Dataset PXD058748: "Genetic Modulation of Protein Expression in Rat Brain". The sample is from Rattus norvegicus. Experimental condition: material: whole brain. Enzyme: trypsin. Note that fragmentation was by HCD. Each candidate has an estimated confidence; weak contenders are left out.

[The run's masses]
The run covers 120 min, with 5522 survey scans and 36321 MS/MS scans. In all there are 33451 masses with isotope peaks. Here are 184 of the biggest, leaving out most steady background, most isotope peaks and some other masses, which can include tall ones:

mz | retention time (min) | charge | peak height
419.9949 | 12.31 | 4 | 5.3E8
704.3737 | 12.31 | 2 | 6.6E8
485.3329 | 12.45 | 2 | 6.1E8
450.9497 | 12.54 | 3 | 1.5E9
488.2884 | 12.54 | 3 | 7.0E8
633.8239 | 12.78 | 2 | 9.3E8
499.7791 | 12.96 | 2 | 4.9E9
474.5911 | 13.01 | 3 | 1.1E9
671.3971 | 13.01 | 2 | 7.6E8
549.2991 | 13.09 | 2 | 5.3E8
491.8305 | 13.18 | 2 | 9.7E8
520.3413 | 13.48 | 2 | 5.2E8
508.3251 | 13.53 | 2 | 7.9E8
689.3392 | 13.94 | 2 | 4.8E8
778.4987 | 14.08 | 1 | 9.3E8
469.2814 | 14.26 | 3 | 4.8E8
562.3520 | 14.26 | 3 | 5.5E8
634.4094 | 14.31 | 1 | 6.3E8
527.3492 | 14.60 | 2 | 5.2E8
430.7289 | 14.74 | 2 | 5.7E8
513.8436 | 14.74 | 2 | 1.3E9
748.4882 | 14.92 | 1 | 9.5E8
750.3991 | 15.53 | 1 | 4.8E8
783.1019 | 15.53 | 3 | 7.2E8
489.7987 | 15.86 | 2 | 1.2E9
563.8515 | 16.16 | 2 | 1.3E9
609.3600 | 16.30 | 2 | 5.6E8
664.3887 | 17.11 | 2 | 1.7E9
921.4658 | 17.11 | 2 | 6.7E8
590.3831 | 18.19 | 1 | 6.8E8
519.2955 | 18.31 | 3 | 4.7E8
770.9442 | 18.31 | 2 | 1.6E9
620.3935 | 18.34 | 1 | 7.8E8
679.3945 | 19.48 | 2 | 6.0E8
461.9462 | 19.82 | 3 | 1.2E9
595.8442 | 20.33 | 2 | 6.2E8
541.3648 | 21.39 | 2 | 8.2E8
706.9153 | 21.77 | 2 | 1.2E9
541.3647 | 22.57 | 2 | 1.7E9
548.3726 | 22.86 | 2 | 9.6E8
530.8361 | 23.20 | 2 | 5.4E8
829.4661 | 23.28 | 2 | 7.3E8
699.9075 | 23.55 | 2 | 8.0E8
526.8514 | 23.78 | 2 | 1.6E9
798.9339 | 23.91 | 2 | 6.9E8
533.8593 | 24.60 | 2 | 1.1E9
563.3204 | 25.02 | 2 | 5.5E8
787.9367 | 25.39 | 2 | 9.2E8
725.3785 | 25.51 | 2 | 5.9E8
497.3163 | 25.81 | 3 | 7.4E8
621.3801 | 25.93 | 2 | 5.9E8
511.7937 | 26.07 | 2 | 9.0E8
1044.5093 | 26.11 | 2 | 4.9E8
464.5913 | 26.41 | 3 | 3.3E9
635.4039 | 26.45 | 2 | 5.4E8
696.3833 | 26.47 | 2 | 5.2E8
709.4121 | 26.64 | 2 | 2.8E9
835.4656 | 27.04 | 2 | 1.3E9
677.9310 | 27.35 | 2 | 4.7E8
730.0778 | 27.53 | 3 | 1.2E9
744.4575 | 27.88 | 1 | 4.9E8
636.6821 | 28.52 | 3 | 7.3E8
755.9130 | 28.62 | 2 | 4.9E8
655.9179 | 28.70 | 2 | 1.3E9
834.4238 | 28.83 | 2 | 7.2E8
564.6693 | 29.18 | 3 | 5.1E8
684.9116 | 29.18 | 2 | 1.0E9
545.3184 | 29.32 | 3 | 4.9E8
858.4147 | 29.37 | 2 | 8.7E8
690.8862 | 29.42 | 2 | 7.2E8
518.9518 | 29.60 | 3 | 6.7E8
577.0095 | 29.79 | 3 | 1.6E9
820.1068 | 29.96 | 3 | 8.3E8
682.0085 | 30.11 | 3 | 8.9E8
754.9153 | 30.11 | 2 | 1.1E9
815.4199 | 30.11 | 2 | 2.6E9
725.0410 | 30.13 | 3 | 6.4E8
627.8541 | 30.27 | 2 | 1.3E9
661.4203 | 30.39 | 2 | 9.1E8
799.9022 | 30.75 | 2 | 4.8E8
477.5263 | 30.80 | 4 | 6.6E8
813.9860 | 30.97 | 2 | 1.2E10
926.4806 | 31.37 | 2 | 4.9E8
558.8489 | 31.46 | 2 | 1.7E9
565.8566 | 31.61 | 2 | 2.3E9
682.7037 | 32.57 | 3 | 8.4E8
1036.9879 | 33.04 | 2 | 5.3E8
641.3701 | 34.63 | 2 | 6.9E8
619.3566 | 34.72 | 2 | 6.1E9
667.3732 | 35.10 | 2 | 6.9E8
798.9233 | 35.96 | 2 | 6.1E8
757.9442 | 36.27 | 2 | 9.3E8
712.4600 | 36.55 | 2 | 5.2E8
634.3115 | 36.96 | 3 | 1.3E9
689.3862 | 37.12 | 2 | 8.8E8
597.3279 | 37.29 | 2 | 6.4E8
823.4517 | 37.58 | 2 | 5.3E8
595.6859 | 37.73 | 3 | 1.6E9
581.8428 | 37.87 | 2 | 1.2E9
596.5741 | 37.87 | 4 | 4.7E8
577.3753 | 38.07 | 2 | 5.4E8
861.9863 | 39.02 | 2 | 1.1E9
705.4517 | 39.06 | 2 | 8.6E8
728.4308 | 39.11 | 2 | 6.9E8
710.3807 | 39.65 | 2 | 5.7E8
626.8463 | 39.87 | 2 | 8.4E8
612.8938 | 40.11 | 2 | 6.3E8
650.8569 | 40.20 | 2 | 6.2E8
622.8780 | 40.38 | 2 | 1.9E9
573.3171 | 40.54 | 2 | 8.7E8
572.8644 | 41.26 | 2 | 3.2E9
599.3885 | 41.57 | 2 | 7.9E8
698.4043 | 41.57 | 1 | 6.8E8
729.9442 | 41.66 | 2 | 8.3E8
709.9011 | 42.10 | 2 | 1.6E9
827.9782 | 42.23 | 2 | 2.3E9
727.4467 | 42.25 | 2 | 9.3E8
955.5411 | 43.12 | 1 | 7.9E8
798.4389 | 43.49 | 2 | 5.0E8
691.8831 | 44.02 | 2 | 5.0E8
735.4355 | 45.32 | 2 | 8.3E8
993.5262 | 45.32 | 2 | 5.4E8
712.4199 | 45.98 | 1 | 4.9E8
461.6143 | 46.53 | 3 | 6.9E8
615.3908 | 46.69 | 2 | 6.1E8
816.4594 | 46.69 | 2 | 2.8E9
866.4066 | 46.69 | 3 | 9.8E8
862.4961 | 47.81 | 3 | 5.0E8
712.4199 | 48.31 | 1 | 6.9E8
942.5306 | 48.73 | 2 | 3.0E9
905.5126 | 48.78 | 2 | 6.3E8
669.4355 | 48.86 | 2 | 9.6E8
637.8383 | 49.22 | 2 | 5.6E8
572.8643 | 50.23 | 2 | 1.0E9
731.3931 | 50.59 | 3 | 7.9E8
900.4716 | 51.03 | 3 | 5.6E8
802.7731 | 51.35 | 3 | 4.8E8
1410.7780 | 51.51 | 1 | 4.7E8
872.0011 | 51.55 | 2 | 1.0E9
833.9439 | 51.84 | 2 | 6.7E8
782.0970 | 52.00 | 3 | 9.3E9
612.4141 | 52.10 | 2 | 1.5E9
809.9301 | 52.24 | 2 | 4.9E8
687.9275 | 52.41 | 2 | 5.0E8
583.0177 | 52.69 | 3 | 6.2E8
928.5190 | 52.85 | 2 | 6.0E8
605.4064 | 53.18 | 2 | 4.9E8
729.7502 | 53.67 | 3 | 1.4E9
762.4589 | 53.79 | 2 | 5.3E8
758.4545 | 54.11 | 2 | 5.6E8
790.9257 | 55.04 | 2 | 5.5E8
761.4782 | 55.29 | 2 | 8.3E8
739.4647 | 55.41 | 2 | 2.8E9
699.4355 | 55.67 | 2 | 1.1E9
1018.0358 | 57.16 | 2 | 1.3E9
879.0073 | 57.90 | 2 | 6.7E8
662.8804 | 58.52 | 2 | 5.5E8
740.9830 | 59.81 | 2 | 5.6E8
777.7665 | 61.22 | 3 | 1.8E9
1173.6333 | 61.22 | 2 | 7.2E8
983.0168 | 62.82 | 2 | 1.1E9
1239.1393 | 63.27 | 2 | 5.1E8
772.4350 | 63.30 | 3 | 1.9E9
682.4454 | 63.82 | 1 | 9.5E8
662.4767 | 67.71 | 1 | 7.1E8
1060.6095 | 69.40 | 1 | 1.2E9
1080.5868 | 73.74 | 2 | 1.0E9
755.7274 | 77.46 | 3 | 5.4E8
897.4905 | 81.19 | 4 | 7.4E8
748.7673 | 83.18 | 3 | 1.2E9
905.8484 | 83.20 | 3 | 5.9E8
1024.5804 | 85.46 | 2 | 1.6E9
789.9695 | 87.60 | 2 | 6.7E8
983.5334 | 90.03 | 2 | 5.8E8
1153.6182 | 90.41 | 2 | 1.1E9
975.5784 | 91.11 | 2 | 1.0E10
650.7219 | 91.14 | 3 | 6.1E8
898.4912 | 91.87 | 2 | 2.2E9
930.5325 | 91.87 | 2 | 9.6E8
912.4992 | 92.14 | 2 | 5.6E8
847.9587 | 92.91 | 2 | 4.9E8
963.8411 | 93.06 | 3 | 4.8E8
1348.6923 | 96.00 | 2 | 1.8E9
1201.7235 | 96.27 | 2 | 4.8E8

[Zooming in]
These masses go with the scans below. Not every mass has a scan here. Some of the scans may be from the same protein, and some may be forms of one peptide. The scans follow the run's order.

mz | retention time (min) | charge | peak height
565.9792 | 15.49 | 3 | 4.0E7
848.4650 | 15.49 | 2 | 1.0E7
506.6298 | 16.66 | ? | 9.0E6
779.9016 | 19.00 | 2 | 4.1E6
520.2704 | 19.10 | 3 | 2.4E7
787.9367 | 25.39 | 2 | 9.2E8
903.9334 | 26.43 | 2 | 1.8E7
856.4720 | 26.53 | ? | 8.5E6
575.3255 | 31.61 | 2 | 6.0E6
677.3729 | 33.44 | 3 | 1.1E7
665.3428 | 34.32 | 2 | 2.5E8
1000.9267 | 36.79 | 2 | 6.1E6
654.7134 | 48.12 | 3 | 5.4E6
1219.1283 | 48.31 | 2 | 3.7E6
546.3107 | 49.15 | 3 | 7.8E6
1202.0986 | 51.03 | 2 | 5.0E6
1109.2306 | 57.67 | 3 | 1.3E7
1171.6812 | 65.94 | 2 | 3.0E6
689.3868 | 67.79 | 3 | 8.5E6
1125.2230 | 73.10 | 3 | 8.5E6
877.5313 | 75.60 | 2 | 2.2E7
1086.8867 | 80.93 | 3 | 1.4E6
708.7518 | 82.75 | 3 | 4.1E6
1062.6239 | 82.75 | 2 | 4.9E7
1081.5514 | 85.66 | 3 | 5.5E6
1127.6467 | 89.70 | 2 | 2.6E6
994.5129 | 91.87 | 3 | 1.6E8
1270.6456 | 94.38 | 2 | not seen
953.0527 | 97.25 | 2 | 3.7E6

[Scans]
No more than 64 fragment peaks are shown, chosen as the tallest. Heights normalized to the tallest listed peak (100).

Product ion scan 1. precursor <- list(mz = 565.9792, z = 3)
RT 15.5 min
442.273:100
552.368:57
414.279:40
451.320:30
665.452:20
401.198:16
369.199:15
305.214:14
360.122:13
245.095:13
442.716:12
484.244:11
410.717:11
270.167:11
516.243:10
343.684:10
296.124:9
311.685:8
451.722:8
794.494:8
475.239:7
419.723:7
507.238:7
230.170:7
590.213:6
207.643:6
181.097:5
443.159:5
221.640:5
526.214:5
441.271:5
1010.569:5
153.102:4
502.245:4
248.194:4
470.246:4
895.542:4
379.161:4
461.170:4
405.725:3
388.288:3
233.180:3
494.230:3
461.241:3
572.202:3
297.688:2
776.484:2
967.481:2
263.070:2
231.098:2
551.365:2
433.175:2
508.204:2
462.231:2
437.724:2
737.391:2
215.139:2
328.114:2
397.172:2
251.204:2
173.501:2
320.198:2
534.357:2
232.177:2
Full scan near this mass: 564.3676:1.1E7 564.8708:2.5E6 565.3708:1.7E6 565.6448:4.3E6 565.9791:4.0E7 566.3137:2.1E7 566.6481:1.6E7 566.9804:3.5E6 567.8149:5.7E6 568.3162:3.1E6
Plausible peptides:
#1 (tmtpro)-HPM(ox)DTEITK(tmtpro) (firm, 99%)
Source protein: AP-2 complex subunit alpha-2 (Ap2a2, P18484)
Fragment assignments: 215.139 = int IT; 221.640 = b1 2+; 231.098 = int TE; 245.095 = int PM(ox); 263.070 = int M(ox)D; 270.167 = b2 2+; 305.214 = intact tag; 343.684 = b3 2+; 360.122 = int PM(ox)D; 401.198 = b4 2+; 414.279 = a1; 442.273 = b1; 442.716 = b5-H2O 2+; 451.320 = y1; 451.722 = b5 2+; 461.170 = int PM(ox)DT; 507.238 = b6-H2O 2+; 516.243 = b6 2+; 534.357 = y2-H2O; 552.368 = y2; 590.213 = int PM(ox)DTE; 665.452 = y3; 737.391 = b4-CH4SO; 776.484 = y4-H2O; 794.494 = y4; 895.542 = y5; 967.481 = b6-CH4SO; 1010.569 = y6

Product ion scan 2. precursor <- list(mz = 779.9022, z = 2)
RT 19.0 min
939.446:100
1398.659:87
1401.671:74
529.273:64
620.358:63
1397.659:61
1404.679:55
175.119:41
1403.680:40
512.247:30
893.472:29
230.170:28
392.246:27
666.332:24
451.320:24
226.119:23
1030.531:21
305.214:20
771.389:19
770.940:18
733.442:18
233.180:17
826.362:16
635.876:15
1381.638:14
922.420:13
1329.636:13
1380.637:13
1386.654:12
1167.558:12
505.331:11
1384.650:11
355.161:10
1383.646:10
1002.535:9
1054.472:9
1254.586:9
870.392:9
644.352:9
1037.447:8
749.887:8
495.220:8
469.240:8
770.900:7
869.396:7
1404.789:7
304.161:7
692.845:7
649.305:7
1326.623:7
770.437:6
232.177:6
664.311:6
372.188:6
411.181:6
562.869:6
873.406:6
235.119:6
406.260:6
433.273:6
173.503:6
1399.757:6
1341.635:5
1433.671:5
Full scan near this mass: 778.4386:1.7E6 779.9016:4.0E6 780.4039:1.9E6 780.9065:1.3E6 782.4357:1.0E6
Plausible peptides:
#1 (tmtpro)-SLDIC(cam)HPQER (firm, 99%)
Source protein: Acyl-CoA thioesterase 9 (Acot9, F7ETS0)
Fragment assignments: 175.119 = y1; 226.119 = int PQ; 235.119 = int HP; 304.161 = y2; 305.214 = intact tag; 355.161 = int PQE; 392.246 = b1; 411.181 = int IC(cam)H; 505.331 = b2; 512.247 = y4-NH3; 529.273 = y4; 620.358 = b3; 649.305 = y5-NH3; 666.332 = y5; 692.845 = b9 2+; 733.442 = b4; 770.900 = precursor-H2O 2+; 771.389 = precursor-NH3 2+; 826.362 = y6; 893.472 = b5; 922.420 = y7-NH3; 939.446 = y7; 1002.535 = a6; 1030.531 = b6; 1037.447 = y8-NH3; 1054.472 = y8; 1167.558 = y9

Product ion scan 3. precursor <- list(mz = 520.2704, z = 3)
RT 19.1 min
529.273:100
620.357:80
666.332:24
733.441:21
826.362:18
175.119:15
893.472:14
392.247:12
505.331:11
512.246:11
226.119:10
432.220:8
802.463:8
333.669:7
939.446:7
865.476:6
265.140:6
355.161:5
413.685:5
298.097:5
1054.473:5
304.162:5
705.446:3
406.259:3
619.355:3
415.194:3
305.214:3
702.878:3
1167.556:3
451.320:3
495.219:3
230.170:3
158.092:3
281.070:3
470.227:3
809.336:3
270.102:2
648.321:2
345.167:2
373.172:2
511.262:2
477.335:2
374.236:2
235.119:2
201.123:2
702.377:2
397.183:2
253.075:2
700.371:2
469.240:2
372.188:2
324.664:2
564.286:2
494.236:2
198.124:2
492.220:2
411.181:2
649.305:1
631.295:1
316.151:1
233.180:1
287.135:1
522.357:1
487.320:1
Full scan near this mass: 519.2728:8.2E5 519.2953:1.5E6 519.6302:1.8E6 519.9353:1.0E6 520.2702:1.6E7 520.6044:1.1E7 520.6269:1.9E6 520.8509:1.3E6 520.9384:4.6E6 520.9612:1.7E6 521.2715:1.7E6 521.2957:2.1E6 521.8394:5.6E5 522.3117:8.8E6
Same neutral mass as scan 2, in a different charge state and at about the same time. The peaks in common include scan 2's y1, y2, y4, y5, y6, y7, y8 and y9.
Plausible peptides:
#1 (tmtpro)-SLDIC(cam)HPQER (firm, 99%)
Source protein: Acyl-CoA thioesterase 9 (Acot9, F7ETS0)
Fragment assignments: 158.092 = y1-NH3; 175.119 = y1; 198.124 = int PQ-CO; 226.119 = int PQ; 235.119 = int HP; 265.140 = y4 2+; 270.102 = int C(cam)H-CO; 287.135 = y2-NH3; 298.097 = int C(cam)H; 304.162 = y2; 305.214 = intact tag; 324.664 = y5-H2O 2+; 333.669 = y5 2+; 355.161 = int PQE; 392.247 = b1; 411.181 = int IC(cam)H; 413.685 = y6 2+; 415.194 = y3-NH3; 432.220 = y3; 470.227 = y7 2+; 477.335 = a2; 487.320 = b2-H2O; 492.220 = int HPQE; 505.331 = b2; 511.262 = y4-H2O; 512.246 = y4-NH3; 529.273 = y4; 620.357 = b3; 648.321 = y5-H2O; 649.305 = y5-NH3; 666.332 = y5; 705.446 = a4; 733.441 = b4; 809.336 = y6-NH3; 826.362 = y6; 865.476 = a5; 893.472 = b5; 939.446 = y7; 1054.473 = y8; 1167.556 = y9

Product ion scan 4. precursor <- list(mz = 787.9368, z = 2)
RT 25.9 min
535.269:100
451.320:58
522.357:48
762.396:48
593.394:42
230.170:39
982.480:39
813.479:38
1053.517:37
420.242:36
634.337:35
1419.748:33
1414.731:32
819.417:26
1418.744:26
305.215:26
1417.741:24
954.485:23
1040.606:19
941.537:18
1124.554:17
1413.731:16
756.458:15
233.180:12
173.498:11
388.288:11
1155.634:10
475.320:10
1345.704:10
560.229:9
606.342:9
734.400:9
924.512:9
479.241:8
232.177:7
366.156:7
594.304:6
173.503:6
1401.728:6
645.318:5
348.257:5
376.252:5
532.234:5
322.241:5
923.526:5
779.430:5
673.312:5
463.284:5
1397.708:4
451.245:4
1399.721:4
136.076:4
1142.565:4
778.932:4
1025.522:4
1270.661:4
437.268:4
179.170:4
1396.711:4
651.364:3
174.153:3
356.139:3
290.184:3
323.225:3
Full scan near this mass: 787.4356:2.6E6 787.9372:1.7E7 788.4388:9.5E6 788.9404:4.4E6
Plausible peptides:
#1 (tmtpro)-DDVQGYAAK(tmtpro) (firm, 99%)
Source protein: AP-2 complex subunit alpha-2 (Ap2a2, P18484)
Fragment assignments: 136.076 = Y immonium; 305.215 = intact tag; 420.242 = b1; 451.320 = y1; 522.357 = y2; 535.269 = b2; 593.394 = y3; 606.342 = a3; 634.337 = b3; 734.400 = a4; 756.458 = y4; 762.396 = b4; 778.932 = precursor-H2O 2+; 779.430 = precursor-NH3 2+; 813.479 = y5; 819.417 = b5; 924.512 = y6-NH3; 941.537 = y6; 954.485 = a6; 982.480 = b6; 1025.522 = a7; 1040.606 = y7; 1053.517 = b7; 1124.554 = b8; 1155.634 = y8

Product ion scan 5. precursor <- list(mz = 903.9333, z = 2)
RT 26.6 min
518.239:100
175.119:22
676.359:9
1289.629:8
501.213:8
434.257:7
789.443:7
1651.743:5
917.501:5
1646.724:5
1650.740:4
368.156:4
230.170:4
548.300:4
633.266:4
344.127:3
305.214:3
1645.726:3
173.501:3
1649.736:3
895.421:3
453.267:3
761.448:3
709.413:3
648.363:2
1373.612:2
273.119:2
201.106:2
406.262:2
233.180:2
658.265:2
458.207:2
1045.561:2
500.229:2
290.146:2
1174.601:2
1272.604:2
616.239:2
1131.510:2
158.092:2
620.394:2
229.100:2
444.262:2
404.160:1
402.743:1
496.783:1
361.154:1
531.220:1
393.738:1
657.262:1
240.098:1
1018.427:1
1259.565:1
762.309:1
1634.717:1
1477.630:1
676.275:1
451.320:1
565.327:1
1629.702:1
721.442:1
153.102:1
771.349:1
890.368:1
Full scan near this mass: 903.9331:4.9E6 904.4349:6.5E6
Plausible peptides:
#1 (tmtpro)-ENQLQQEDPMDR (firm, 99%)
Source protein: RAB GTPase activating protein 1-like (Rabgap1l, A0A8I6AXS5)
Fragment assignments: 158.092 = y1-NH3; 175.119 = y1; 201.106 = int PM-CO; 229.100 = int PM; 273.119 = y2-NH3; 290.146 = y2; 305.214 = intact tag; 344.127 = int DPM; 404.160 = y3-NH3; 406.262 = a1; 434.257 = b1; 500.229 = y4-H2O; 501.213 = y4-NH3; 518.239 = y4; 548.300 = b2; 616.239 = y5-NH3; 633.266 = y5; 648.363 = a3; 676.359 = b3; 761.448 = a4; 762.309 = y6; 789.443 = b4; 890.368 = y7; 895.421 = precursor-NH3 2+; 917.501 = b5; 1018.427 = y8; 1045.561 = b6; 1131.510 = y9; 1174.601 = b7; 1259.565 = y10; 1272.604 = b8-NH3; 1289.629 = b8; 1373.612 = y11

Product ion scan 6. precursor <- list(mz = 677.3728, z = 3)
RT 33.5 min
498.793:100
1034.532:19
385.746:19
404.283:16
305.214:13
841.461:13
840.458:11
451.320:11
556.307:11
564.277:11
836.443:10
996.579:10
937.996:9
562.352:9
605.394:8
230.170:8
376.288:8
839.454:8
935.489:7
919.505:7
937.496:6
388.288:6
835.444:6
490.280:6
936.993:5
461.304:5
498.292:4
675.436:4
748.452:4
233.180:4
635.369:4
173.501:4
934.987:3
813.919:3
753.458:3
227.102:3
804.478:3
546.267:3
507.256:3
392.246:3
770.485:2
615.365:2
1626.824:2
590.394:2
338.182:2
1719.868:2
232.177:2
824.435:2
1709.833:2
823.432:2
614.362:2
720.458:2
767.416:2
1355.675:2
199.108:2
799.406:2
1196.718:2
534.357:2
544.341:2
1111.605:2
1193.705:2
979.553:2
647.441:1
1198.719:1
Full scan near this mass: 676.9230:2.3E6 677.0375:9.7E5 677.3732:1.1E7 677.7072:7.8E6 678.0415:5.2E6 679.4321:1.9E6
Plausible peptides:
#1 (tmtpro)-VGTIEDDPEYRK(tmtpro) (firm, 99%)
Source protein: UPF3B, regulator of nonsense mediated mRNA decay (Upf3b, A0A0U1RRP3)
Fragment assignments: 199.108 = int PE-CO; 227.102 = int PE; 305.214 = intact tag; 376.288 = a1; 385.746 = y3 2+; 404.283 = b1; 451.320 = y1; 461.304 = b2; 490.280 = y5-NH3 2+; 498.793 = y5 2+; 534.357 = a3; 544.341 = b3-H2O; 546.267 = int PEYR; 556.307 = y6 2+; 562.352 = b3; 590.394 = y2-NH3; 647.441 = a4; 675.436 = b4; 753.458 = y3-NH3; 770.485 = y3; 804.478 = b5; 813.919 = y11 2+; 919.505 = b6; 979.553 = y5-NH3; 996.579 = y5; 1034.532 = b7; 1111.605 = y6; 1355.675 = y8; 1626.824 = y11

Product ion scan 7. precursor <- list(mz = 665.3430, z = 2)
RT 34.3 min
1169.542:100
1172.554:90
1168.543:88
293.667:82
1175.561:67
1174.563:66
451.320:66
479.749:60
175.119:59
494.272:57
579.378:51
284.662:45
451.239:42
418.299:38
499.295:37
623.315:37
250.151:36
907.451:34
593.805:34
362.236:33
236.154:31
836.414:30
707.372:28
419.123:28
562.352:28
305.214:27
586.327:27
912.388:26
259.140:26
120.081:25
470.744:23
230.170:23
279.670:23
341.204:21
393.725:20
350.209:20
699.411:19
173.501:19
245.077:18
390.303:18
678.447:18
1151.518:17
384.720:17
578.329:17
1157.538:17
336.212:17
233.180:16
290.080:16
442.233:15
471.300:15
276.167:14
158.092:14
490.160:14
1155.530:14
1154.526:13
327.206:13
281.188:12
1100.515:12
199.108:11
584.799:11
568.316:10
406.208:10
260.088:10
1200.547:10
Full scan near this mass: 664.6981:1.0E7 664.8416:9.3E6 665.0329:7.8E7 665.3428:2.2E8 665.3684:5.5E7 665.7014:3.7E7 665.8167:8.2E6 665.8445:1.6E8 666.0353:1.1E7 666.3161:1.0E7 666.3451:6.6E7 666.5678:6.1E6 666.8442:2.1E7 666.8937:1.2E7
Plausible peptides:
#1 (tmtpro)-IC(cam)EEAFTR (firm, 99%)
Source protein: 2-oxoglutarate dehydrogenase complex component E1 (Ogdh, Q5XI78)
Fragment assignments: 120.081 = F immonium; 158.092 = y1-NH3; 175.119 = y1; 259.140 = y2-NH3; 276.167 = y2; 305.214 = intact tag; 390.303 = a1; 406.208 = y3-NH3; 418.299 = b1; 419.123 = int C(cam)EE; 490.160 = int C(cam)EEA; 494.272 = y4; 578.329 = b2; 623.315 = y5; 707.372 = b3; 836.414 = b4; 907.451 = b5; 912.388 = y7

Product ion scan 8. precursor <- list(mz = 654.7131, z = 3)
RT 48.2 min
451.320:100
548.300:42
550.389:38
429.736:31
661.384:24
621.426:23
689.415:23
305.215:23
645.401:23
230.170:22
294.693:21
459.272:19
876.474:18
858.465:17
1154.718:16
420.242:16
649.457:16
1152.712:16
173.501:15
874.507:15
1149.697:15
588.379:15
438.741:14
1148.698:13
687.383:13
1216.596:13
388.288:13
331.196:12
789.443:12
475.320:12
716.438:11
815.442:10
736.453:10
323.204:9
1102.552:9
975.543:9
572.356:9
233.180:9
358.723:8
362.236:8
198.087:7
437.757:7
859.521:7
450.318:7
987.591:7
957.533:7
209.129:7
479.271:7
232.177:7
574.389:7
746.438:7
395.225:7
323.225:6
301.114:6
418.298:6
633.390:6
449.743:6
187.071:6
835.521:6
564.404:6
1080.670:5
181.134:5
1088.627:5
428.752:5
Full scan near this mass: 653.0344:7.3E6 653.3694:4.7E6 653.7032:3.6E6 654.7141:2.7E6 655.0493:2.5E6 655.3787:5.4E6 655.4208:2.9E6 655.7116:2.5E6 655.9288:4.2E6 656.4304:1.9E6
Plausible peptides:
#1 (tmtpro)-DQLQSVLGTAGHK(tmtpro) (firm, 99%)
Source protein: ATPase PAAT (Paat, Q5XI46)
Fragment assignments: 294.693 = y2 2+; 305.215 = intact tag; 323.204 = y3 2+; 358.723 = y4 2+; 420.242 = b1; 428.752 = y6-H2O 2+; 437.757 = y6 2+; 451.320 = y1; 548.300 = b2; 588.379 = y2; 633.390 = a3; 645.401 = y3; 661.384 = b3; 716.438 = y4; 789.443 = b4; 858.465 = b5-H2O; 874.507 = y6; 876.474 = b5; 957.533 = b6-H2O; 975.543 = b6; 987.591 = y7; 1088.627 = b7

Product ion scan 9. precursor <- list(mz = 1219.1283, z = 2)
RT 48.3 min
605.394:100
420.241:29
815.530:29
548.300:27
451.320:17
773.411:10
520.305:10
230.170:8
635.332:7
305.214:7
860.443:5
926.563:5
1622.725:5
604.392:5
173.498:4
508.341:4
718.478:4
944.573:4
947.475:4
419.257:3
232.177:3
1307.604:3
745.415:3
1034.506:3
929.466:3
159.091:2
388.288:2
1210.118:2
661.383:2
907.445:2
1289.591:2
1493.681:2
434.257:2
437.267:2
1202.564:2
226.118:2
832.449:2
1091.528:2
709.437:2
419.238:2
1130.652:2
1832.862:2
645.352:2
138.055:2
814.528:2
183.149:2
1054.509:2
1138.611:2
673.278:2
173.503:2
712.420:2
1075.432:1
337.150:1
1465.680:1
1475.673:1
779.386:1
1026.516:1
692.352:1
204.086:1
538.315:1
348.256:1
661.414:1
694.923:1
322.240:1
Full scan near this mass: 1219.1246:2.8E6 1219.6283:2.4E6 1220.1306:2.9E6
Plausible peptides:
#1 (tmtpro)-DQPQSSSGESWEPLPGK(tmtpro) (firm, 99%)
Source protein: RING-type E3 ubiquitin transferase (Pja1, A0A8I6AEG5)
Fragment assignments: 159.091 = W immonium; 226.118 = int QP; 305.214 = intact tag; 420.241 = b1; 451.320 = y1; 508.341 = y2; 520.305 = a2; 548.300 = b2; 605.394 = y3; 645.352 = b3; 718.478 = y4; 745.415 = a4; 773.411 = b4; 815.530 = y5; 832.449 = a5; 860.443 = b5; 926.563 = y6-H2O; 929.466 = b6-H2O; 944.573 = y6; 947.475 = b6; 1034.506 = b7; 1091.528 = b8; 1130.652 = y7; 1202.564 = b9-H2O; 1210.118 = precursor-H2O 2+; 1289.591 = b10-H2O; 1307.604 = b10; 1465.680 = a11; 1475.673 = b11-H2O; 1493.681 = b11; 1622.725 = b12; 1832.862 = b14

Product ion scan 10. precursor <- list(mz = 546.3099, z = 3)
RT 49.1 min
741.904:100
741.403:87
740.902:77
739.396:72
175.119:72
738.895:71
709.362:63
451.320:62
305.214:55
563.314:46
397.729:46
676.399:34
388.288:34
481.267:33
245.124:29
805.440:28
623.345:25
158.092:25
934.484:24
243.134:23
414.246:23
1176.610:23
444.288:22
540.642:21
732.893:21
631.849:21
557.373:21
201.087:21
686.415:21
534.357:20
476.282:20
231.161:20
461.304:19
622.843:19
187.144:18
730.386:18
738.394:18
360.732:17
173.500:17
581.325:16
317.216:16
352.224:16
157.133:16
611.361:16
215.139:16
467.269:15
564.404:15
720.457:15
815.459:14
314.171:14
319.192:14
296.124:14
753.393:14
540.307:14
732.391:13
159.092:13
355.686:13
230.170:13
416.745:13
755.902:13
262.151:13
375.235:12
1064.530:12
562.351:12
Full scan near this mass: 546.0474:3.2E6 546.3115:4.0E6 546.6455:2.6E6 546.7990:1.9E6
Plausible peptides:
#1 (tmtpro)-RLEEELSTLSR (firm, 99%)
Source protein: Coiled-coil domain-containing protein 141 (Ccdc141, D3ZEY0)
Fragment assignments: 158.092 = y1-NH3; 175.119 = y1; 231.161 = b1 2+; 245.124 = y2-NH3; 262.151 = y2; 305.214 = intact tag; 352.224 = b3 2+; 375.235 = y3; 416.745 = b4 2+; 476.282 = y4; 481.267 = b5 2+; 540.307 = precursor-H2O 3+; 540.642 = precursor-H2O 3+ iso1; 557.373 = b2-NH3; 563.314 = y5; 581.325 = b7 2+; 622.843 = b8-H2O 2+; 623.345 = b8-H2O 2+ iso1; 631.849 = b8 2+; 676.399 = y6; 686.415 = b3-NH3; 805.440 = y7; 815.459 = b4-NH3; 934.484 = y8; 1176.610 = y10

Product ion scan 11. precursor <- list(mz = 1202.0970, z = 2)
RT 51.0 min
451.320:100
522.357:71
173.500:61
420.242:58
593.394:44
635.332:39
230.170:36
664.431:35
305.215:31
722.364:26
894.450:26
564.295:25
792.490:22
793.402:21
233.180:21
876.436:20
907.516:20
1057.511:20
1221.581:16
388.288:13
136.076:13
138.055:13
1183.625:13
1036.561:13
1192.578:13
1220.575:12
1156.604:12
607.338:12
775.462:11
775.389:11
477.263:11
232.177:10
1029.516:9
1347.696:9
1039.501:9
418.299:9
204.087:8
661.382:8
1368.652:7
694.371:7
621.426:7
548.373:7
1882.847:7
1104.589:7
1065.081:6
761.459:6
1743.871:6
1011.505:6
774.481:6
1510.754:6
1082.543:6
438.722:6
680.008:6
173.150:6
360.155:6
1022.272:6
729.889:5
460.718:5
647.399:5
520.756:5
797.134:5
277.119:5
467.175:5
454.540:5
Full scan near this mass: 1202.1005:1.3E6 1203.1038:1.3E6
Plausible peptides:
#1 (tmtpro)-DGSASATYYFEDQAAAK(tmtpro) (firm, 99%)
Source protein: Platelet-activating factor acetylhydrolase (Pla2g7, A0A8I6GE94)
Fragment assignments: 136.076 = Y immonium; 277.119 = int FE; 305.215 = intact tag; 420.242 = b1; 451.320 = y1; 477.263 = b2; 522.357 = y2; 564.295 = b3; 593.394 = y3; 607.338 = a4; 635.332 = b4; 647.399 = y4-NH3; 664.431 = y4; 694.371 = a5; 722.364 = b5; 775.389 = b6-H2O; 775.462 = y5-NH3; 792.490 = y5; 793.402 = b6; 876.436 = b7-H2O; 894.450 = b7; 907.516 = y6; 1029.516 = a8; 1036.561 = y7; 1039.501 = b8-H2O; 1057.511 = b8; 1183.625 = y8; 1192.578 = a9; 1220.575 = b9; 1221.581 = b9 iso1

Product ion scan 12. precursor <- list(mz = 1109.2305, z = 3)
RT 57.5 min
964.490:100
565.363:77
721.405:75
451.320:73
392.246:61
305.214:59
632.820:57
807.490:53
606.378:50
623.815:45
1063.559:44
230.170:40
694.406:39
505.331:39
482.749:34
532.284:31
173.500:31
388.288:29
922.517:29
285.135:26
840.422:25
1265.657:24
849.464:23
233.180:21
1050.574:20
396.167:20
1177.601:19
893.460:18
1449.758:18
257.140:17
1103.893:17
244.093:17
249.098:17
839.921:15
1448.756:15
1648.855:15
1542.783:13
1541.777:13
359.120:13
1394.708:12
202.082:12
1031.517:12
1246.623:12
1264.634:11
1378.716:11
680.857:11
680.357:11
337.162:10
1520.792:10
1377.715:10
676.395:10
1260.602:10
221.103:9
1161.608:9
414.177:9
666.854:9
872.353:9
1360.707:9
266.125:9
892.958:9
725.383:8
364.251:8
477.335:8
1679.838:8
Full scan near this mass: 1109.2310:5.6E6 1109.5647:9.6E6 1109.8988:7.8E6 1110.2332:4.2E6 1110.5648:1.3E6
Plausible peptides:
#1 (tmtpro)-SLTDQDVNSLAAQHFESQQDLENK(tmtpro) (firm, 99%)
Source protein: FERRY endosomal RAB5 effector complex subunit 3 (Ferry3, D4A770)
Fragment assignments: 202.082 = int NS; 244.093 = int DQ; 257.140 = int HF-CO; 266.125 = int QH; 285.135 = int HF; 305.214 = intact tag; 337.162 = int AQH; 359.120 = int DQD; 364.251 = a1; 392.246 = b1; 396.167 = int HFE-H2O; 414.177 = int HFE; 451.320 = y1; 477.335 = a2; 505.331 = b2; 565.363 = y2; 606.378 = b3; 676.395 = y3-H2O; 694.406 = y3; 721.405 = b4; 807.490 = y4; 839.921 = y11 2+; 840.422 = y11 2+ iso1; 849.464 = b5; 892.958 = b14 2+; 893.460 = b14 2+ iso1; 922.517 = y5; 964.490 = b6; 1050.574 = y6; 1063.559 = b7; 1161.608 = y7-NH3; 1177.601 = b8; 1246.623 = b9-H2O; 1264.634 = b9; 1265.657 = y8; 1377.715 = b10; 1378.716 = b10 iso1; 1394.708 = y9; 1448.756 = b11; 1449.758 = b11 iso1; 1541.777 = y10; 1542.783 = y10 iso1

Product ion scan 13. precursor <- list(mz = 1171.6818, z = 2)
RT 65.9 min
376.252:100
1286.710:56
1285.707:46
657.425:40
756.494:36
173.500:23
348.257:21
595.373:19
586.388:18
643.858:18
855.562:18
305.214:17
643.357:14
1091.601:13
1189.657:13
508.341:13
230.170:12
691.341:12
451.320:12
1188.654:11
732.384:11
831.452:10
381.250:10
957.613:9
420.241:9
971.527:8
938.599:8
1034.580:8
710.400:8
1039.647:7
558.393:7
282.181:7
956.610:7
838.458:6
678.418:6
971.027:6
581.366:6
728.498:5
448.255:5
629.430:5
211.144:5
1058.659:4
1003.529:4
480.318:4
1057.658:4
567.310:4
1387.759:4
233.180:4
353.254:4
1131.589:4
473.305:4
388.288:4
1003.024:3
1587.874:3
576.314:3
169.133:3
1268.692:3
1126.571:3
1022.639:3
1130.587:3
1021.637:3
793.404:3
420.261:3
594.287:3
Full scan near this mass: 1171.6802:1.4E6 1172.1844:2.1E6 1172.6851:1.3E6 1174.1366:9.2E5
Plausible peptides:
#1 (tmtpro)-APLAVVTTPPGPVQDSGK(tmtpro) (firm, 99%)
Source protein: Methyl-CpG binding domain protein 1 (Cfap53, F1M6S6)
Fragment assignments: 211.144 = int PL; 282.181 = int PLA; 305.214 = intact tag; 348.257 = a1; 376.252 = b1; 381.250 = int PLAV; 448.255 = int PPGPV; 451.320 = y1; 473.305 = b2; 480.318 = int PLAVV; 508.341 = y2; 558.393 = a3; 576.314 = int PPGPVQ; 581.366 = int PLAVVT; 586.388 = b3; 594.287 = int PGPVQD; 595.373 = y3; 629.430 = a4; 643.357 = y10 2+; 643.858 = y10 2+ iso1; 657.425 = b4; 710.400 = y4; 728.498 = a5; 756.494 = b5; 838.458 = y5; 855.562 = b6; 938.599 = b7-H2O; 956.610 = b7; 1034.580 = y7; 1039.647 = b8-H2O; 1057.658 = b8; 1058.659 = b8 iso1; 1091.601 = y8; 1188.654 = y9; 1189.657 = y9 iso1; 1268.692 = y10-NH3; 1285.707 = y10; 1286.710 = y10 iso1

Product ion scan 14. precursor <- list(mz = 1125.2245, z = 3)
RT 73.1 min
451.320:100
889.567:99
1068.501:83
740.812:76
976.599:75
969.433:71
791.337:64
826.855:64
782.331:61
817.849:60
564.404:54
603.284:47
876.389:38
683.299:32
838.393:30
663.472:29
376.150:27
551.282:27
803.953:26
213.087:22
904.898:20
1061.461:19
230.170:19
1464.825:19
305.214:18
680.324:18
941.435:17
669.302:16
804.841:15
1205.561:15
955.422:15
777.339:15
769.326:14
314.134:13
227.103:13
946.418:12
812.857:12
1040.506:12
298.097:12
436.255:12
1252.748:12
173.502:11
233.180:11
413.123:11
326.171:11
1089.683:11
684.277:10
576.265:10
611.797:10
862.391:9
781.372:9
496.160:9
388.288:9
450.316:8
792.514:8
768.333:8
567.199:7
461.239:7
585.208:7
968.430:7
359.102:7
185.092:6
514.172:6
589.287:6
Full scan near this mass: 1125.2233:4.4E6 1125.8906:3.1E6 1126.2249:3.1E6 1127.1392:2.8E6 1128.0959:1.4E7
Plausible peptides:
#1 (tmtpro)-MDETGMVHC(cam)DTAVGTPDYISPEVLK(tmtpro) (firm, 99%)
Source protein: Rho-associated protein kinase 2 (Rock2, Q62868)
Fragment assignments: 185.092 = int SP; 213.087 = int PD; 227.103 = int PE; 298.097 = int HC(cam); 305.214 = intact tag; 314.134 = int TPD; 326.171 = int PEV; 376.150 = int PDY; 413.123 = int HC(cam)D; 436.255 = b1; 451.320 = y1; 461.239 = int YISP; 514.172 = int HC(cam)DT; 551.282 = b2; 564.404 = y2; 576.265 = int PDYIS; 603.284 = b8 2+; 663.472 = y3; 680.324 = b3; 683.299 = b9 2+; 740.812 = b10 2+; 781.372 = b4; 782.331 = b11-H2O 2+; 791.337 = b11 2+; 792.514 = y4; 817.849 = b12-H2O 2+; 826.855 = b12 2+; 838.393 = b5; 876.389 = b13 2+; 889.567 = y5; 904.898 = b14 2+; 941.435 = a6; 946.418 = b15-H2O 2+; 955.422 = b15 2+; 969.433 = b6; 976.599 = y6; 1040.506 = a7; 1061.461 = b17 2+; 1068.501 = b7; 1089.683 = y7; 1205.561 = b8; 1252.748 = y8; 1464.825 = y10

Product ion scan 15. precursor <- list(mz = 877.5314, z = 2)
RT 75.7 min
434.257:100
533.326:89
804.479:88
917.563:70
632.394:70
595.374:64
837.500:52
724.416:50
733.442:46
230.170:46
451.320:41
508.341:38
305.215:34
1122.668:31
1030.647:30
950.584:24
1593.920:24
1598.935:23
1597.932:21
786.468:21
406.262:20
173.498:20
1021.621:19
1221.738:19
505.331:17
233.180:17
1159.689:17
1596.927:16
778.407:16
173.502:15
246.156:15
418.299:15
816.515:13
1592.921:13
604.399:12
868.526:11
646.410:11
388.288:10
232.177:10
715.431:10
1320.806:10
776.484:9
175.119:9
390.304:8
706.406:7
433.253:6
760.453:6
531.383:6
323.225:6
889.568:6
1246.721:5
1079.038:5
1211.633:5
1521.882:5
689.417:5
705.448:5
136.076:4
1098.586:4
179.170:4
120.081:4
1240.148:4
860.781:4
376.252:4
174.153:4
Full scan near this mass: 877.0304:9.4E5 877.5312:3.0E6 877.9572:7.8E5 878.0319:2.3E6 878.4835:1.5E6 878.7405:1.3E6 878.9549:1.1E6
Plausible peptides:
#1 (tmtpro)-EVVTAIIESGK(tmtpro) (firm, 99%)
Source protein: RCG52346, isoform CRA_b (rCG_52346, A6K128)
Fragment assignments: 305.215 = intact tag; 406.262 = a1; 434.257 = b1; 451.320 = y1; 505.331 = a2; 508.341 = y2; 533.326 = b2; 595.374 = y3; 604.399 = a3; 632.394 = b3; 705.448 = a4; 706.406 = y4-H2O; 715.431 = b4-H2O; 724.416 = y4; 733.442 = b4; 776.484 = a5; 786.468 = b5-H2O; 804.479 = b5; 837.500 = y5; 868.526 = precursor-H2O 2+; 889.568 = a6; 917.563 = b6; 950.584 = y6; 1021.621 = y7; 1030.647 = b7; 1122.668 = y8; 1159.689 = b8; 1221.738 = y9; 1246.721 = b9; 1320.806 = y10

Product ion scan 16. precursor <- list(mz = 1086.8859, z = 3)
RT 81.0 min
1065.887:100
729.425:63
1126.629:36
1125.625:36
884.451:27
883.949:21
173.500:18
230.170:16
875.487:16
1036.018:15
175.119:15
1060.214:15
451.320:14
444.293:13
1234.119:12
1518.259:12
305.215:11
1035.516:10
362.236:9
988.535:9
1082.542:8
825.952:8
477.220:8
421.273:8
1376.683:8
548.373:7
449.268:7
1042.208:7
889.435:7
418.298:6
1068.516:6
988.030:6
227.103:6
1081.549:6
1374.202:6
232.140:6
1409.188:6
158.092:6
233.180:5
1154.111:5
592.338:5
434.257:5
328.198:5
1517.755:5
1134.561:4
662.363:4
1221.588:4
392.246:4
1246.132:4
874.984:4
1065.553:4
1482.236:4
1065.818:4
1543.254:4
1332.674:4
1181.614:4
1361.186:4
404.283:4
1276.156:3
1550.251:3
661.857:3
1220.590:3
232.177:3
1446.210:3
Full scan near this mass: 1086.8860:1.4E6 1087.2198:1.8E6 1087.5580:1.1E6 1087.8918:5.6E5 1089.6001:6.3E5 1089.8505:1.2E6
Plausible peptides:
#1 (tmtpro)-GSM(ox)NNEMLSPEVGPVRDPLADGVEVLGR (fair, 65%)
#2 (tmtpro)-GSMNNEM(ox)LSPEVGPVRDPLADGVEVLGR (speculative, 25%)
Localization is not certain.
Source protein: Membrane-associated phosphatidylinositol transfer protein 1 (Pitpnm1, Q5U2N3)
Fragment assignments (best match): 158.092 = y1-NH3; 175.119 = y1; 232.140 = y2; 305.215 = intact tag; 328.198 = y3-NH3; 362.236 = b1; 421.273 = a2; 444.293 = y4; 449.268 = b2; 729.425 = y7; 874.984 = y17 2+; 889.435 = b6-CH4SO; 988.030 = y19 2+; 988.535 = y19 2+ iso1; 1065.553 = precursor-CH4SO 3+; 1125.625 = y11; 1126.629 = y11 iso1; 1220.590 = b9-CH4SO; 1221.588 = b9-CH4SO iso1

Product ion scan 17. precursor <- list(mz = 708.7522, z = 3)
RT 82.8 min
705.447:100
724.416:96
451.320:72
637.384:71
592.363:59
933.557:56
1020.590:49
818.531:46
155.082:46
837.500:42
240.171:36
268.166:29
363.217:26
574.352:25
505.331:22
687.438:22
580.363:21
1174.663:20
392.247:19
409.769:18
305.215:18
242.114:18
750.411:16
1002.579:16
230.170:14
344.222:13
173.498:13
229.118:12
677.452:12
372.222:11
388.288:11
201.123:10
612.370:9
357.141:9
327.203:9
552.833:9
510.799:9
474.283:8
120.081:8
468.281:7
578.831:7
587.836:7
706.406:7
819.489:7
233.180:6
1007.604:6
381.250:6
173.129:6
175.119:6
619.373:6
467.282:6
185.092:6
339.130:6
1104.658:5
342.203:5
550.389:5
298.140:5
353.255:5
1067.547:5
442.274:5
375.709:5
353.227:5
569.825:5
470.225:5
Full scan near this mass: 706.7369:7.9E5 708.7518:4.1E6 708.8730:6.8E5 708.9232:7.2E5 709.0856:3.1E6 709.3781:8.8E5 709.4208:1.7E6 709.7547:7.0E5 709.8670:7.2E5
Plausible peptides:
#1 (tmtpro)-SISIIDSPGILSGEK(tmtpro) (firm, 99%)
Source protein: EH-domain containing 4 (Ehd4, Q8R3Z7)
Fragment assignments: 155.082 = int PG; 173.129 = int IS-CO; 185.092 = int SP; 201.123 = int IS; 229.118 = int ID; 242.114 = int SPG; 268.166 = int PGI; 305.215 = intact tag; 342.203 = int IID; 357.141 = int DSPG; 381.250 = int PGIL; 392.247 = b1; 451.320 = y1; 467.282 = y6-NH3 2+; 468.281 = int PGILS; 505.331 = b2; 552.833 = y8 2+; 574.352 = b3-H2O; 580.363 = y2; 587.836 = y9-NH3 2+; 592.363 = b3; 619.373 = y3-H2O; 637.384 = y3; 677.452 = a4; 687.438 = b4-H2O; 705.447 = b4; 706.406 = y4-H2O; 724.416 = y4; 818.531 = b5; 819.489 = y5-H2O; 837.500 = y5; 933.557 = b6; 1002.579 = b7-H2O; 1007.604 = y7; 1020.590 = b7; 1104.658 = y8; 1174.663 = b9

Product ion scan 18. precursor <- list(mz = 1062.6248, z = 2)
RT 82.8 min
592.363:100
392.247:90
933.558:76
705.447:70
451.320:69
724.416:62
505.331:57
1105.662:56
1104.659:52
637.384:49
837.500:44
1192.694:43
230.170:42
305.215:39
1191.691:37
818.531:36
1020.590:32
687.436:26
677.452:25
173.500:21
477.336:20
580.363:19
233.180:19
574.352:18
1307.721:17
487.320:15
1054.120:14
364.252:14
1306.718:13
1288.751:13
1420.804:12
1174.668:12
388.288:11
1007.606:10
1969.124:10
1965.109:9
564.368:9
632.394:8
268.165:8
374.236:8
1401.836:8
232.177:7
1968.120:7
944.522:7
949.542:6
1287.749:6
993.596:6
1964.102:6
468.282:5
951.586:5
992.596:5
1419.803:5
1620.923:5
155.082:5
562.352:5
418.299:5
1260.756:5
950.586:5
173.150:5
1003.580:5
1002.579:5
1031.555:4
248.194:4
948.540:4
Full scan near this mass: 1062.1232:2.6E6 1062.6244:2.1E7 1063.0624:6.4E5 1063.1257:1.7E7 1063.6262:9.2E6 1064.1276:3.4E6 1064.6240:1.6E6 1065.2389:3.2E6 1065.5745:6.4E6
Same neutral mass as scan 17, in a different charge state and at about the same time. Recurring here: scan 17's b9, y1, y2, y3, y4, y5, y7 and y8.
Plausible peptides:
#1 (tmtpro)-SISIIDSPGILSGEK(tmtpro) (firm, 99%)
Source protein: EH-domain containing 4 (Ehd4, Q8R3Z7)
Fragment assignments: 155.082 = int PG; 268.165 = int PGI; 305.215 = intact tag; 364.252 = a1; 392.247 = b1; 451.320 = y1; 468.282 = int PGILS; 477.336 = a2; 487.320 = b2-H2O; 505.331 = b2; 562.352 = y2-H2O; 564.368 = a3; 574.352 = b3-H2O; 580.363 = y2; 592.363 = b3; 637.384 = y3; 677.452 = a4; 687.436 = b4-H2O; 705.447 = b4; 724.416 = y4; 818.531 = b5; 837.500 = y5; 933.558 = b6; 950.586 = y6; 951.586 = y6 iso1; 992.596 = a7; 993.596 = a7 iso1; 1002.579 = b7-H2O; 1003.580 = b7-H2O iso1; 1007.606 = y7; 1020.590 = b7; 1054.120 = precursor-NH3 2+; 1104.659 = y8; 1105.662 = y8 iso1; 1174.668 = b9; 1191.691 = y9; 1192.694 = y9 iso1; 1287.749 = b10; 1306.718 = y10; 1307.721 = y10 iso1; 1419.803 = y11

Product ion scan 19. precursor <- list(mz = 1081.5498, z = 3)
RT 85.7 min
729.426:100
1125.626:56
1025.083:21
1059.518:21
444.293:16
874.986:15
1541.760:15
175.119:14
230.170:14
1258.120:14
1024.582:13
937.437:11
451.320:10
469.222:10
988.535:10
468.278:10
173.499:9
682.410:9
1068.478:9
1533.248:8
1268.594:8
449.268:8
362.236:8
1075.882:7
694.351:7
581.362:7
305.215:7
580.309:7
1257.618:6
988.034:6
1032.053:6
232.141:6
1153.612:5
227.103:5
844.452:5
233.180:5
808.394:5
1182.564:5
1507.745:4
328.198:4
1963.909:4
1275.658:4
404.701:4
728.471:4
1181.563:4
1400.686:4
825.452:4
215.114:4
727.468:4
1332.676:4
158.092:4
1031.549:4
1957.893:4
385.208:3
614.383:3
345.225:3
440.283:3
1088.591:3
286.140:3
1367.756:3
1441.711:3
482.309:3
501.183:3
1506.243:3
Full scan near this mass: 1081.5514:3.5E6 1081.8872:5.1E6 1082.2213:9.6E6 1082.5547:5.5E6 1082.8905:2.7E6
Plausible peptides:
#1 (tmtpro)-GSMNNEMLSPEVGPVRDPLADGVEVLGR (firm, 99%)
Source protein: Membrane-associated phosphatidylinositol transfer protein 1 (Pitpnm1, Q5U2N3)
Fragment assignments: 158.092 = y1-NH3; 175.119 = y1; 215.114 = y2-NH3; 227.103 = int PE; 232.141 = y2; 286.140 = int EVG; 305.215 = intact tag; 328.198 = y3-NH3; 345.225 = y3; 362.236 = b1; 385.208 = int GVEV; 444.293 = y4; 449.268 = b2; 580.309 = b3; 694.351 = b4; 729.426 = y7; 808.394 = b5; 825.452 = y16 2+; 844.452 = y8; 874.986 = y17 2+; 937.437 = b6; 988.034 = y19 2+; 988.535 = y19 2+ iso1; 1031.549 = y20 2+; 1032.053 = y20 2+ iso1; 1059.518 = b17 2+; 1068.478 = b7; 1075.882 = precursor-NH3 3+; 1125.626 = y11; 1153.612 = y22 2+; 1181.563 = b8; 1182.564 = b8 iso1; 1257.618 = b21 2+; 1258.120 = b21 2+ iso1; 1268.594 = b9

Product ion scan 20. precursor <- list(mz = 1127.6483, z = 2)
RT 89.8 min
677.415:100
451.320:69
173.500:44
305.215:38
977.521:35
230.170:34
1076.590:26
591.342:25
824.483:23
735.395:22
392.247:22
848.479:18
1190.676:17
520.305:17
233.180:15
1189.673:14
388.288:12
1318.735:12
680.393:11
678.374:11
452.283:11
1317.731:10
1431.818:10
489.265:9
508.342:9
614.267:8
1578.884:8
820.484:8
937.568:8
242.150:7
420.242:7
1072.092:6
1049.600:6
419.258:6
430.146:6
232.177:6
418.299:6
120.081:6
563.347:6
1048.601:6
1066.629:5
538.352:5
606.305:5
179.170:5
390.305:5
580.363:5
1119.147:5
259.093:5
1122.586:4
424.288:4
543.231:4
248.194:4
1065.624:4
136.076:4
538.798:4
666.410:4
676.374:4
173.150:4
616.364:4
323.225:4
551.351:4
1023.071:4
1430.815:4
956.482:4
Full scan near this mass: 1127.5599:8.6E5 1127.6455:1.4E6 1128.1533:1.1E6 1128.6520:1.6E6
Plausible peptides:
#1 (tmtpro)-SQASGIEVIQLFPEK(tmtpro) (firm, 99%)
Source protein: Apoptosis-inducing factor 1, mitochondrial (Aifm1, Q9JM53)
Fragment assignments: 120.081 = F immonium; 242.150 = int IQ; 305.215 = intact tag; 392.247 = b1; 451.320 = y1; 520.305 = b2; 563.347 = a3; 580.363 = y2; 591.342 = b3; 677.415 = y3; 678.374 = b4; 735.395 = b5; 820.484 = a6; 824.483 = y4; 848.479 = b6; 937.568 = y5; 977.521 = b7; 1048.601 = y6-NH3; 1049.600 = y6-NH3 iso1; 1065.624 = y6; 1066.629 = y6 iso1; 1076.590 = b8; 1119.147 = precursor-NH3 2+; 1189.673 = b9; 1190.676 = b9 iso1; 1317.731 = b10; 1318.735 = b10 iso1; 1430.815 = b11

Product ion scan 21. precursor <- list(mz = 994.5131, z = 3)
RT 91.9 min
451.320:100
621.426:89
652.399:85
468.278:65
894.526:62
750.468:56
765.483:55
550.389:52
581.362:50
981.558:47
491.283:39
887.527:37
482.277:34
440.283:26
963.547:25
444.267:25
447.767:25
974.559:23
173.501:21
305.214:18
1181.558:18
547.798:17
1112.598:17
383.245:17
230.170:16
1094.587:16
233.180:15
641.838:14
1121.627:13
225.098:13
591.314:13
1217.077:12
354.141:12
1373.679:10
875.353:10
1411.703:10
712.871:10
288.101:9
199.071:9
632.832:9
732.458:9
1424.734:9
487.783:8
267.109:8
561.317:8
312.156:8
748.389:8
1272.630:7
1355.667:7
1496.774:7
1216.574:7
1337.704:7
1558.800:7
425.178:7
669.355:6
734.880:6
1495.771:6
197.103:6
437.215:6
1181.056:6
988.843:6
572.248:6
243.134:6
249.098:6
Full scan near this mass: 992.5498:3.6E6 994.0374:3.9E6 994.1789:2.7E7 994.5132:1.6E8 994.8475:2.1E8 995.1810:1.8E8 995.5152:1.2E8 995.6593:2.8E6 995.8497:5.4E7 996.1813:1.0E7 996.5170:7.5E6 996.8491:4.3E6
Plausible peptides:
#1 (tmtpro)-YLALESMC(cam)TLASSEFSHEAVK(tmtpro) (firm, 99%)
Source protein: AP-2 complex subunit alpha-2 (Ap2a2, P18484)
Fragment assignments: 197.103 = int SH-CO; 225.098 = int SH; 243.134 = int LE; 249.098 = int HE-H2O; 267.109 = int HE; 305.214 = intact tag; 354.141 = int SHE; 425.178 = int SHEA; 437.215 = int HEAV; 440.283 = a1; 444.267 = y5 2+; 451.320 = y1; 468.278 = b1; 487.783 = y6 2+; 550.389 = y2; 561.317 = y7 2+; 581.362 = b2; 621.426 = y3; 652.399 = b3; 669.355 = y9 2+; 712.871 = y10 2+; 732.458 = y4-H2O; 748.389 = y11 2+; 750.468 = y4; 765.483 = b4; 887.527 = y5; 894.526 = b5; 963.547 = b6-H2O; 974.559 = y6; 981.558 = b6; 988.843 = precursor-NH3 3+; 1094.587 = b7-H2O; 1112.598 = b7; 1121.627 = y7; 1181.056 = b18 2+; 1216.574 = b19 2+; 1217.077 = b19 2+ iso1; 1272.630 = b8; 1337.704 = y9; 1355.667 = b9-H2O; 1373.679 = b9; 1424.734 = y10; 1495.771 = y11; 1496.774 = y11 iso1

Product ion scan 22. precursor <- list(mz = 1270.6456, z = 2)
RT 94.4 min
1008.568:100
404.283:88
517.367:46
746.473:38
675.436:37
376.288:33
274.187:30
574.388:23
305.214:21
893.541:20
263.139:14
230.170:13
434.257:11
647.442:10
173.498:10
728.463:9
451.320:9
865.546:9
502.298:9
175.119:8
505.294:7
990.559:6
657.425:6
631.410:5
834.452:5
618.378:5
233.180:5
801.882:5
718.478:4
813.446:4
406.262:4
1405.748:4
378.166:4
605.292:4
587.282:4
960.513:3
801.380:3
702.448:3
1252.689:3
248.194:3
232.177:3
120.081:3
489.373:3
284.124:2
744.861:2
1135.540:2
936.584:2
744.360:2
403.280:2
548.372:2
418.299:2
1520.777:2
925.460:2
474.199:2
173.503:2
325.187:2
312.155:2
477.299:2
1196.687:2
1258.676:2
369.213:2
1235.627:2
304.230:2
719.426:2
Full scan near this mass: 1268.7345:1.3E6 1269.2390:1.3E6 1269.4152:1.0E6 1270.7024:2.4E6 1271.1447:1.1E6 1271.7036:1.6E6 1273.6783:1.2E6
Plausible peptides:
#1 (tmtpro)-EALTDADDFGLQFPVDLDVR (firm, 99%)
Source protein: Phospholipid scramblase 3 (Plscr3, Q6QBQ4)
Fragment assignments: 120.081 = F immonium; 175.119 = y1; 274.187 = y2; 305.214 = intact tag; 406.262 = a1; 434.257 = b1; 477.299 = a2; 502.298 = y4; 505.294 = b2; 618.378 = b3; 719.426 = b4; 813.446 = y7; 834.452 = b5; 960.513 = y8; 1135.540 = b8; 1258.676 = y11; 1405.748 = y12; 1520.777 = y13

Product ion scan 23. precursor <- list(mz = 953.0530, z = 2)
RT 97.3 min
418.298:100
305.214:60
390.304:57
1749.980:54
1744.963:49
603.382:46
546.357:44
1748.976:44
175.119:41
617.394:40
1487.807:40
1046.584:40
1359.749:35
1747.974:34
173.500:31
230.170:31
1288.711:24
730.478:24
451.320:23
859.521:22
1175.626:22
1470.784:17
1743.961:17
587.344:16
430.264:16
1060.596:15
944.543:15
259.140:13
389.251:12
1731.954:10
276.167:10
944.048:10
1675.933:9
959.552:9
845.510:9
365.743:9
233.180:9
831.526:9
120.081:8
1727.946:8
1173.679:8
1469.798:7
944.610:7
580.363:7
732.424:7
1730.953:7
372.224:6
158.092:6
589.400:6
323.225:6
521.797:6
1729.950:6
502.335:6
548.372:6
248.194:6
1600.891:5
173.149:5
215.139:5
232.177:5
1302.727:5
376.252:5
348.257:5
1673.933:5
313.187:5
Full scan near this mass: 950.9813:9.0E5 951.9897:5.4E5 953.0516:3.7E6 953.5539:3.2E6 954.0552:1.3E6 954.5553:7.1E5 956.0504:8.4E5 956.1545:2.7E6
Plausible peptides:
#1 (tmtpro)-IQALESNLETLLTR (firm, 99%)
Source protein: TBC1 domain family member 4 (Tbc1d4, D3ZGN0)
Fragment assignments: 158.092 = y1-NH3; 175.119 = y1; 215.139 = int TL; 259.140 = y2-NH3; 276.167 = y2; 305.214 = intact tag; 313.187 = int QAL; 372.224 = y3-NH3; 389.251 = y3; 390.304 = a1; 418.298 = b1; 502.335 = y4; 546.357 = b2; 589.400 = a3; 603.382 = y5; 617.394 = b3; 730.478 = b4; 732.424 = y6; 831.526 = a5; 845.510 = y7; 859.521 = b5; 944.048 = precursor-H2O 2+; 944.543 = precursor-NH3 2+; 959.552 = y8; 1046.584 = y9; 1060.596 = b7; 1173.679 = b8; 1175.626 = y10; 1288.711 = y11; 1302.727 = b9; 1359.749 = y12; 1469.798 = y13-H2O; 1470.784 = y13-NH3; 1487.807 = y13

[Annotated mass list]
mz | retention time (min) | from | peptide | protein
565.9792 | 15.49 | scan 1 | (tmtpro)-HPM(ox)DTEITK(tmtpro) | Ap2a2
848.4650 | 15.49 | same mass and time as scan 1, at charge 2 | (tmtpro)-HPM(ox)DTEITK(tmtpro) | Ap2a2
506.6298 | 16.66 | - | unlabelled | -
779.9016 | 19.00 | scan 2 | (tmtpro)-SLDIC(cam)HPQER | Acot9
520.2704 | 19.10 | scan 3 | (tmtpro)-SLDIC(cam)HPQER | Acot9
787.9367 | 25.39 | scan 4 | (tmtpro)-DDVQGYAAK(tmtpro) | Ap2a2
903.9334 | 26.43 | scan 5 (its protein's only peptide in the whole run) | (tmtpro)-ENQLQQEDPMDR | Rabgap1l (rests on one peptide)
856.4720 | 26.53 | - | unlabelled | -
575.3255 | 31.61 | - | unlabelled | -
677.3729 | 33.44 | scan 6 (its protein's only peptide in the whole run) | (tmtpro)-VGTIEDDPEYRK(tmtpro) | Upf3b (rests on one peptide)
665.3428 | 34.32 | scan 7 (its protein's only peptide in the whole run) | (tmtpro)-IC(cam)EEAFTR | Ogdh (rests on one peptide)
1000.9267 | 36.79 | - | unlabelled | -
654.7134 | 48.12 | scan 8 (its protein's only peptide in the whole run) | (tmtpro)-DQLQSVLGTAGHK(tmtpro) | Paat (rests on one peptide)
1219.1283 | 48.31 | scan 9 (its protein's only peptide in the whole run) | (tmtpro)-DQPQSSSGESWEPLPGK(tmtpro) | Pja1 (rests on one peptide)
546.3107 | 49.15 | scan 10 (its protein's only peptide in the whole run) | (tmtpro)-RLEEELSTLSR | Ccdc141 (rests on one peptide)
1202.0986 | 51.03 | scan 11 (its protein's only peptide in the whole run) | (tmtpro)-DGSASATYYFEDQAAAK(tmtpro) | Pla2g7 (rests on one peptide)
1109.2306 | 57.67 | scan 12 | (tmtpro)-SLTDQDVNSLAAQHFESQQDLENK(tmtpro) | Ferry3
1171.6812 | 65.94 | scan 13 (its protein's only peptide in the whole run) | (tmtpro)-APLAVVTTPPGPVQDSGK(tmtpro) | Cfap53 (rests on one peptide)
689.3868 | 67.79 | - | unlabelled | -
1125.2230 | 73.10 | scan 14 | (tmtpro)-MDETGMVHC(cam)DTAVGTPDYISPEVLK(tmtpro) | Rock2
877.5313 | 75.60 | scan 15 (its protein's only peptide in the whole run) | (tmtpro)-EVVTAIIESGK(tmtpro) | RCG52346, isoform CRA_b (A6K128) (rests on one peptide)
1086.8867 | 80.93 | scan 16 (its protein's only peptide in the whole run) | (tmtpro)-GSM(ox)NNEMLSPEVGPVRDPLADGVEVLGR (site uncertain) | Pitpnm1 (rests on one peptide)
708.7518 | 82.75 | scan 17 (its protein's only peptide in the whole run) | (tmtpro)-SISIIDSPGILSGEK(tmtpro) | Ehd4 (rests on one peptide)
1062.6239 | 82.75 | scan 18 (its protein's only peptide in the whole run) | (tmtpro)-SISIIDSPGILSGEK(tmtpro) | Ehd4 (rests on one peptide)
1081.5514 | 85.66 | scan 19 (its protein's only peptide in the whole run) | (tmtpro)-GSMNNEMLSPEVGPVRDPLADGVEVLGR | Pitpnm1 (rests on one peptide)
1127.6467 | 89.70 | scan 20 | (tmtpro)-SQASGIEVIQLFPEK(tmtpro) | Aifm1
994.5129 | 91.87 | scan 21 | (tmtpro)-YLALESMC(cam)TLASSEFSHEAVK(tmtpro) | Ap2a2
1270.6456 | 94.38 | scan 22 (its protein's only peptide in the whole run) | (tmtpro)-EALTDADDFGLQFPVDLDVR | Plscr3 (rests on one peptide)
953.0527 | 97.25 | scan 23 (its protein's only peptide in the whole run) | (tmtpro)-IQALESNLETLLTR | Tbc1d4 (rests on one peptide)

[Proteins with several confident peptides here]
- Scans 1, 4 and 21: 3 peptides of AP-2 complex subunit alpha-2 (Ap2a2, P18484). These scans cover residues 346-366, 472-480 and 858-866 of its 938 residues.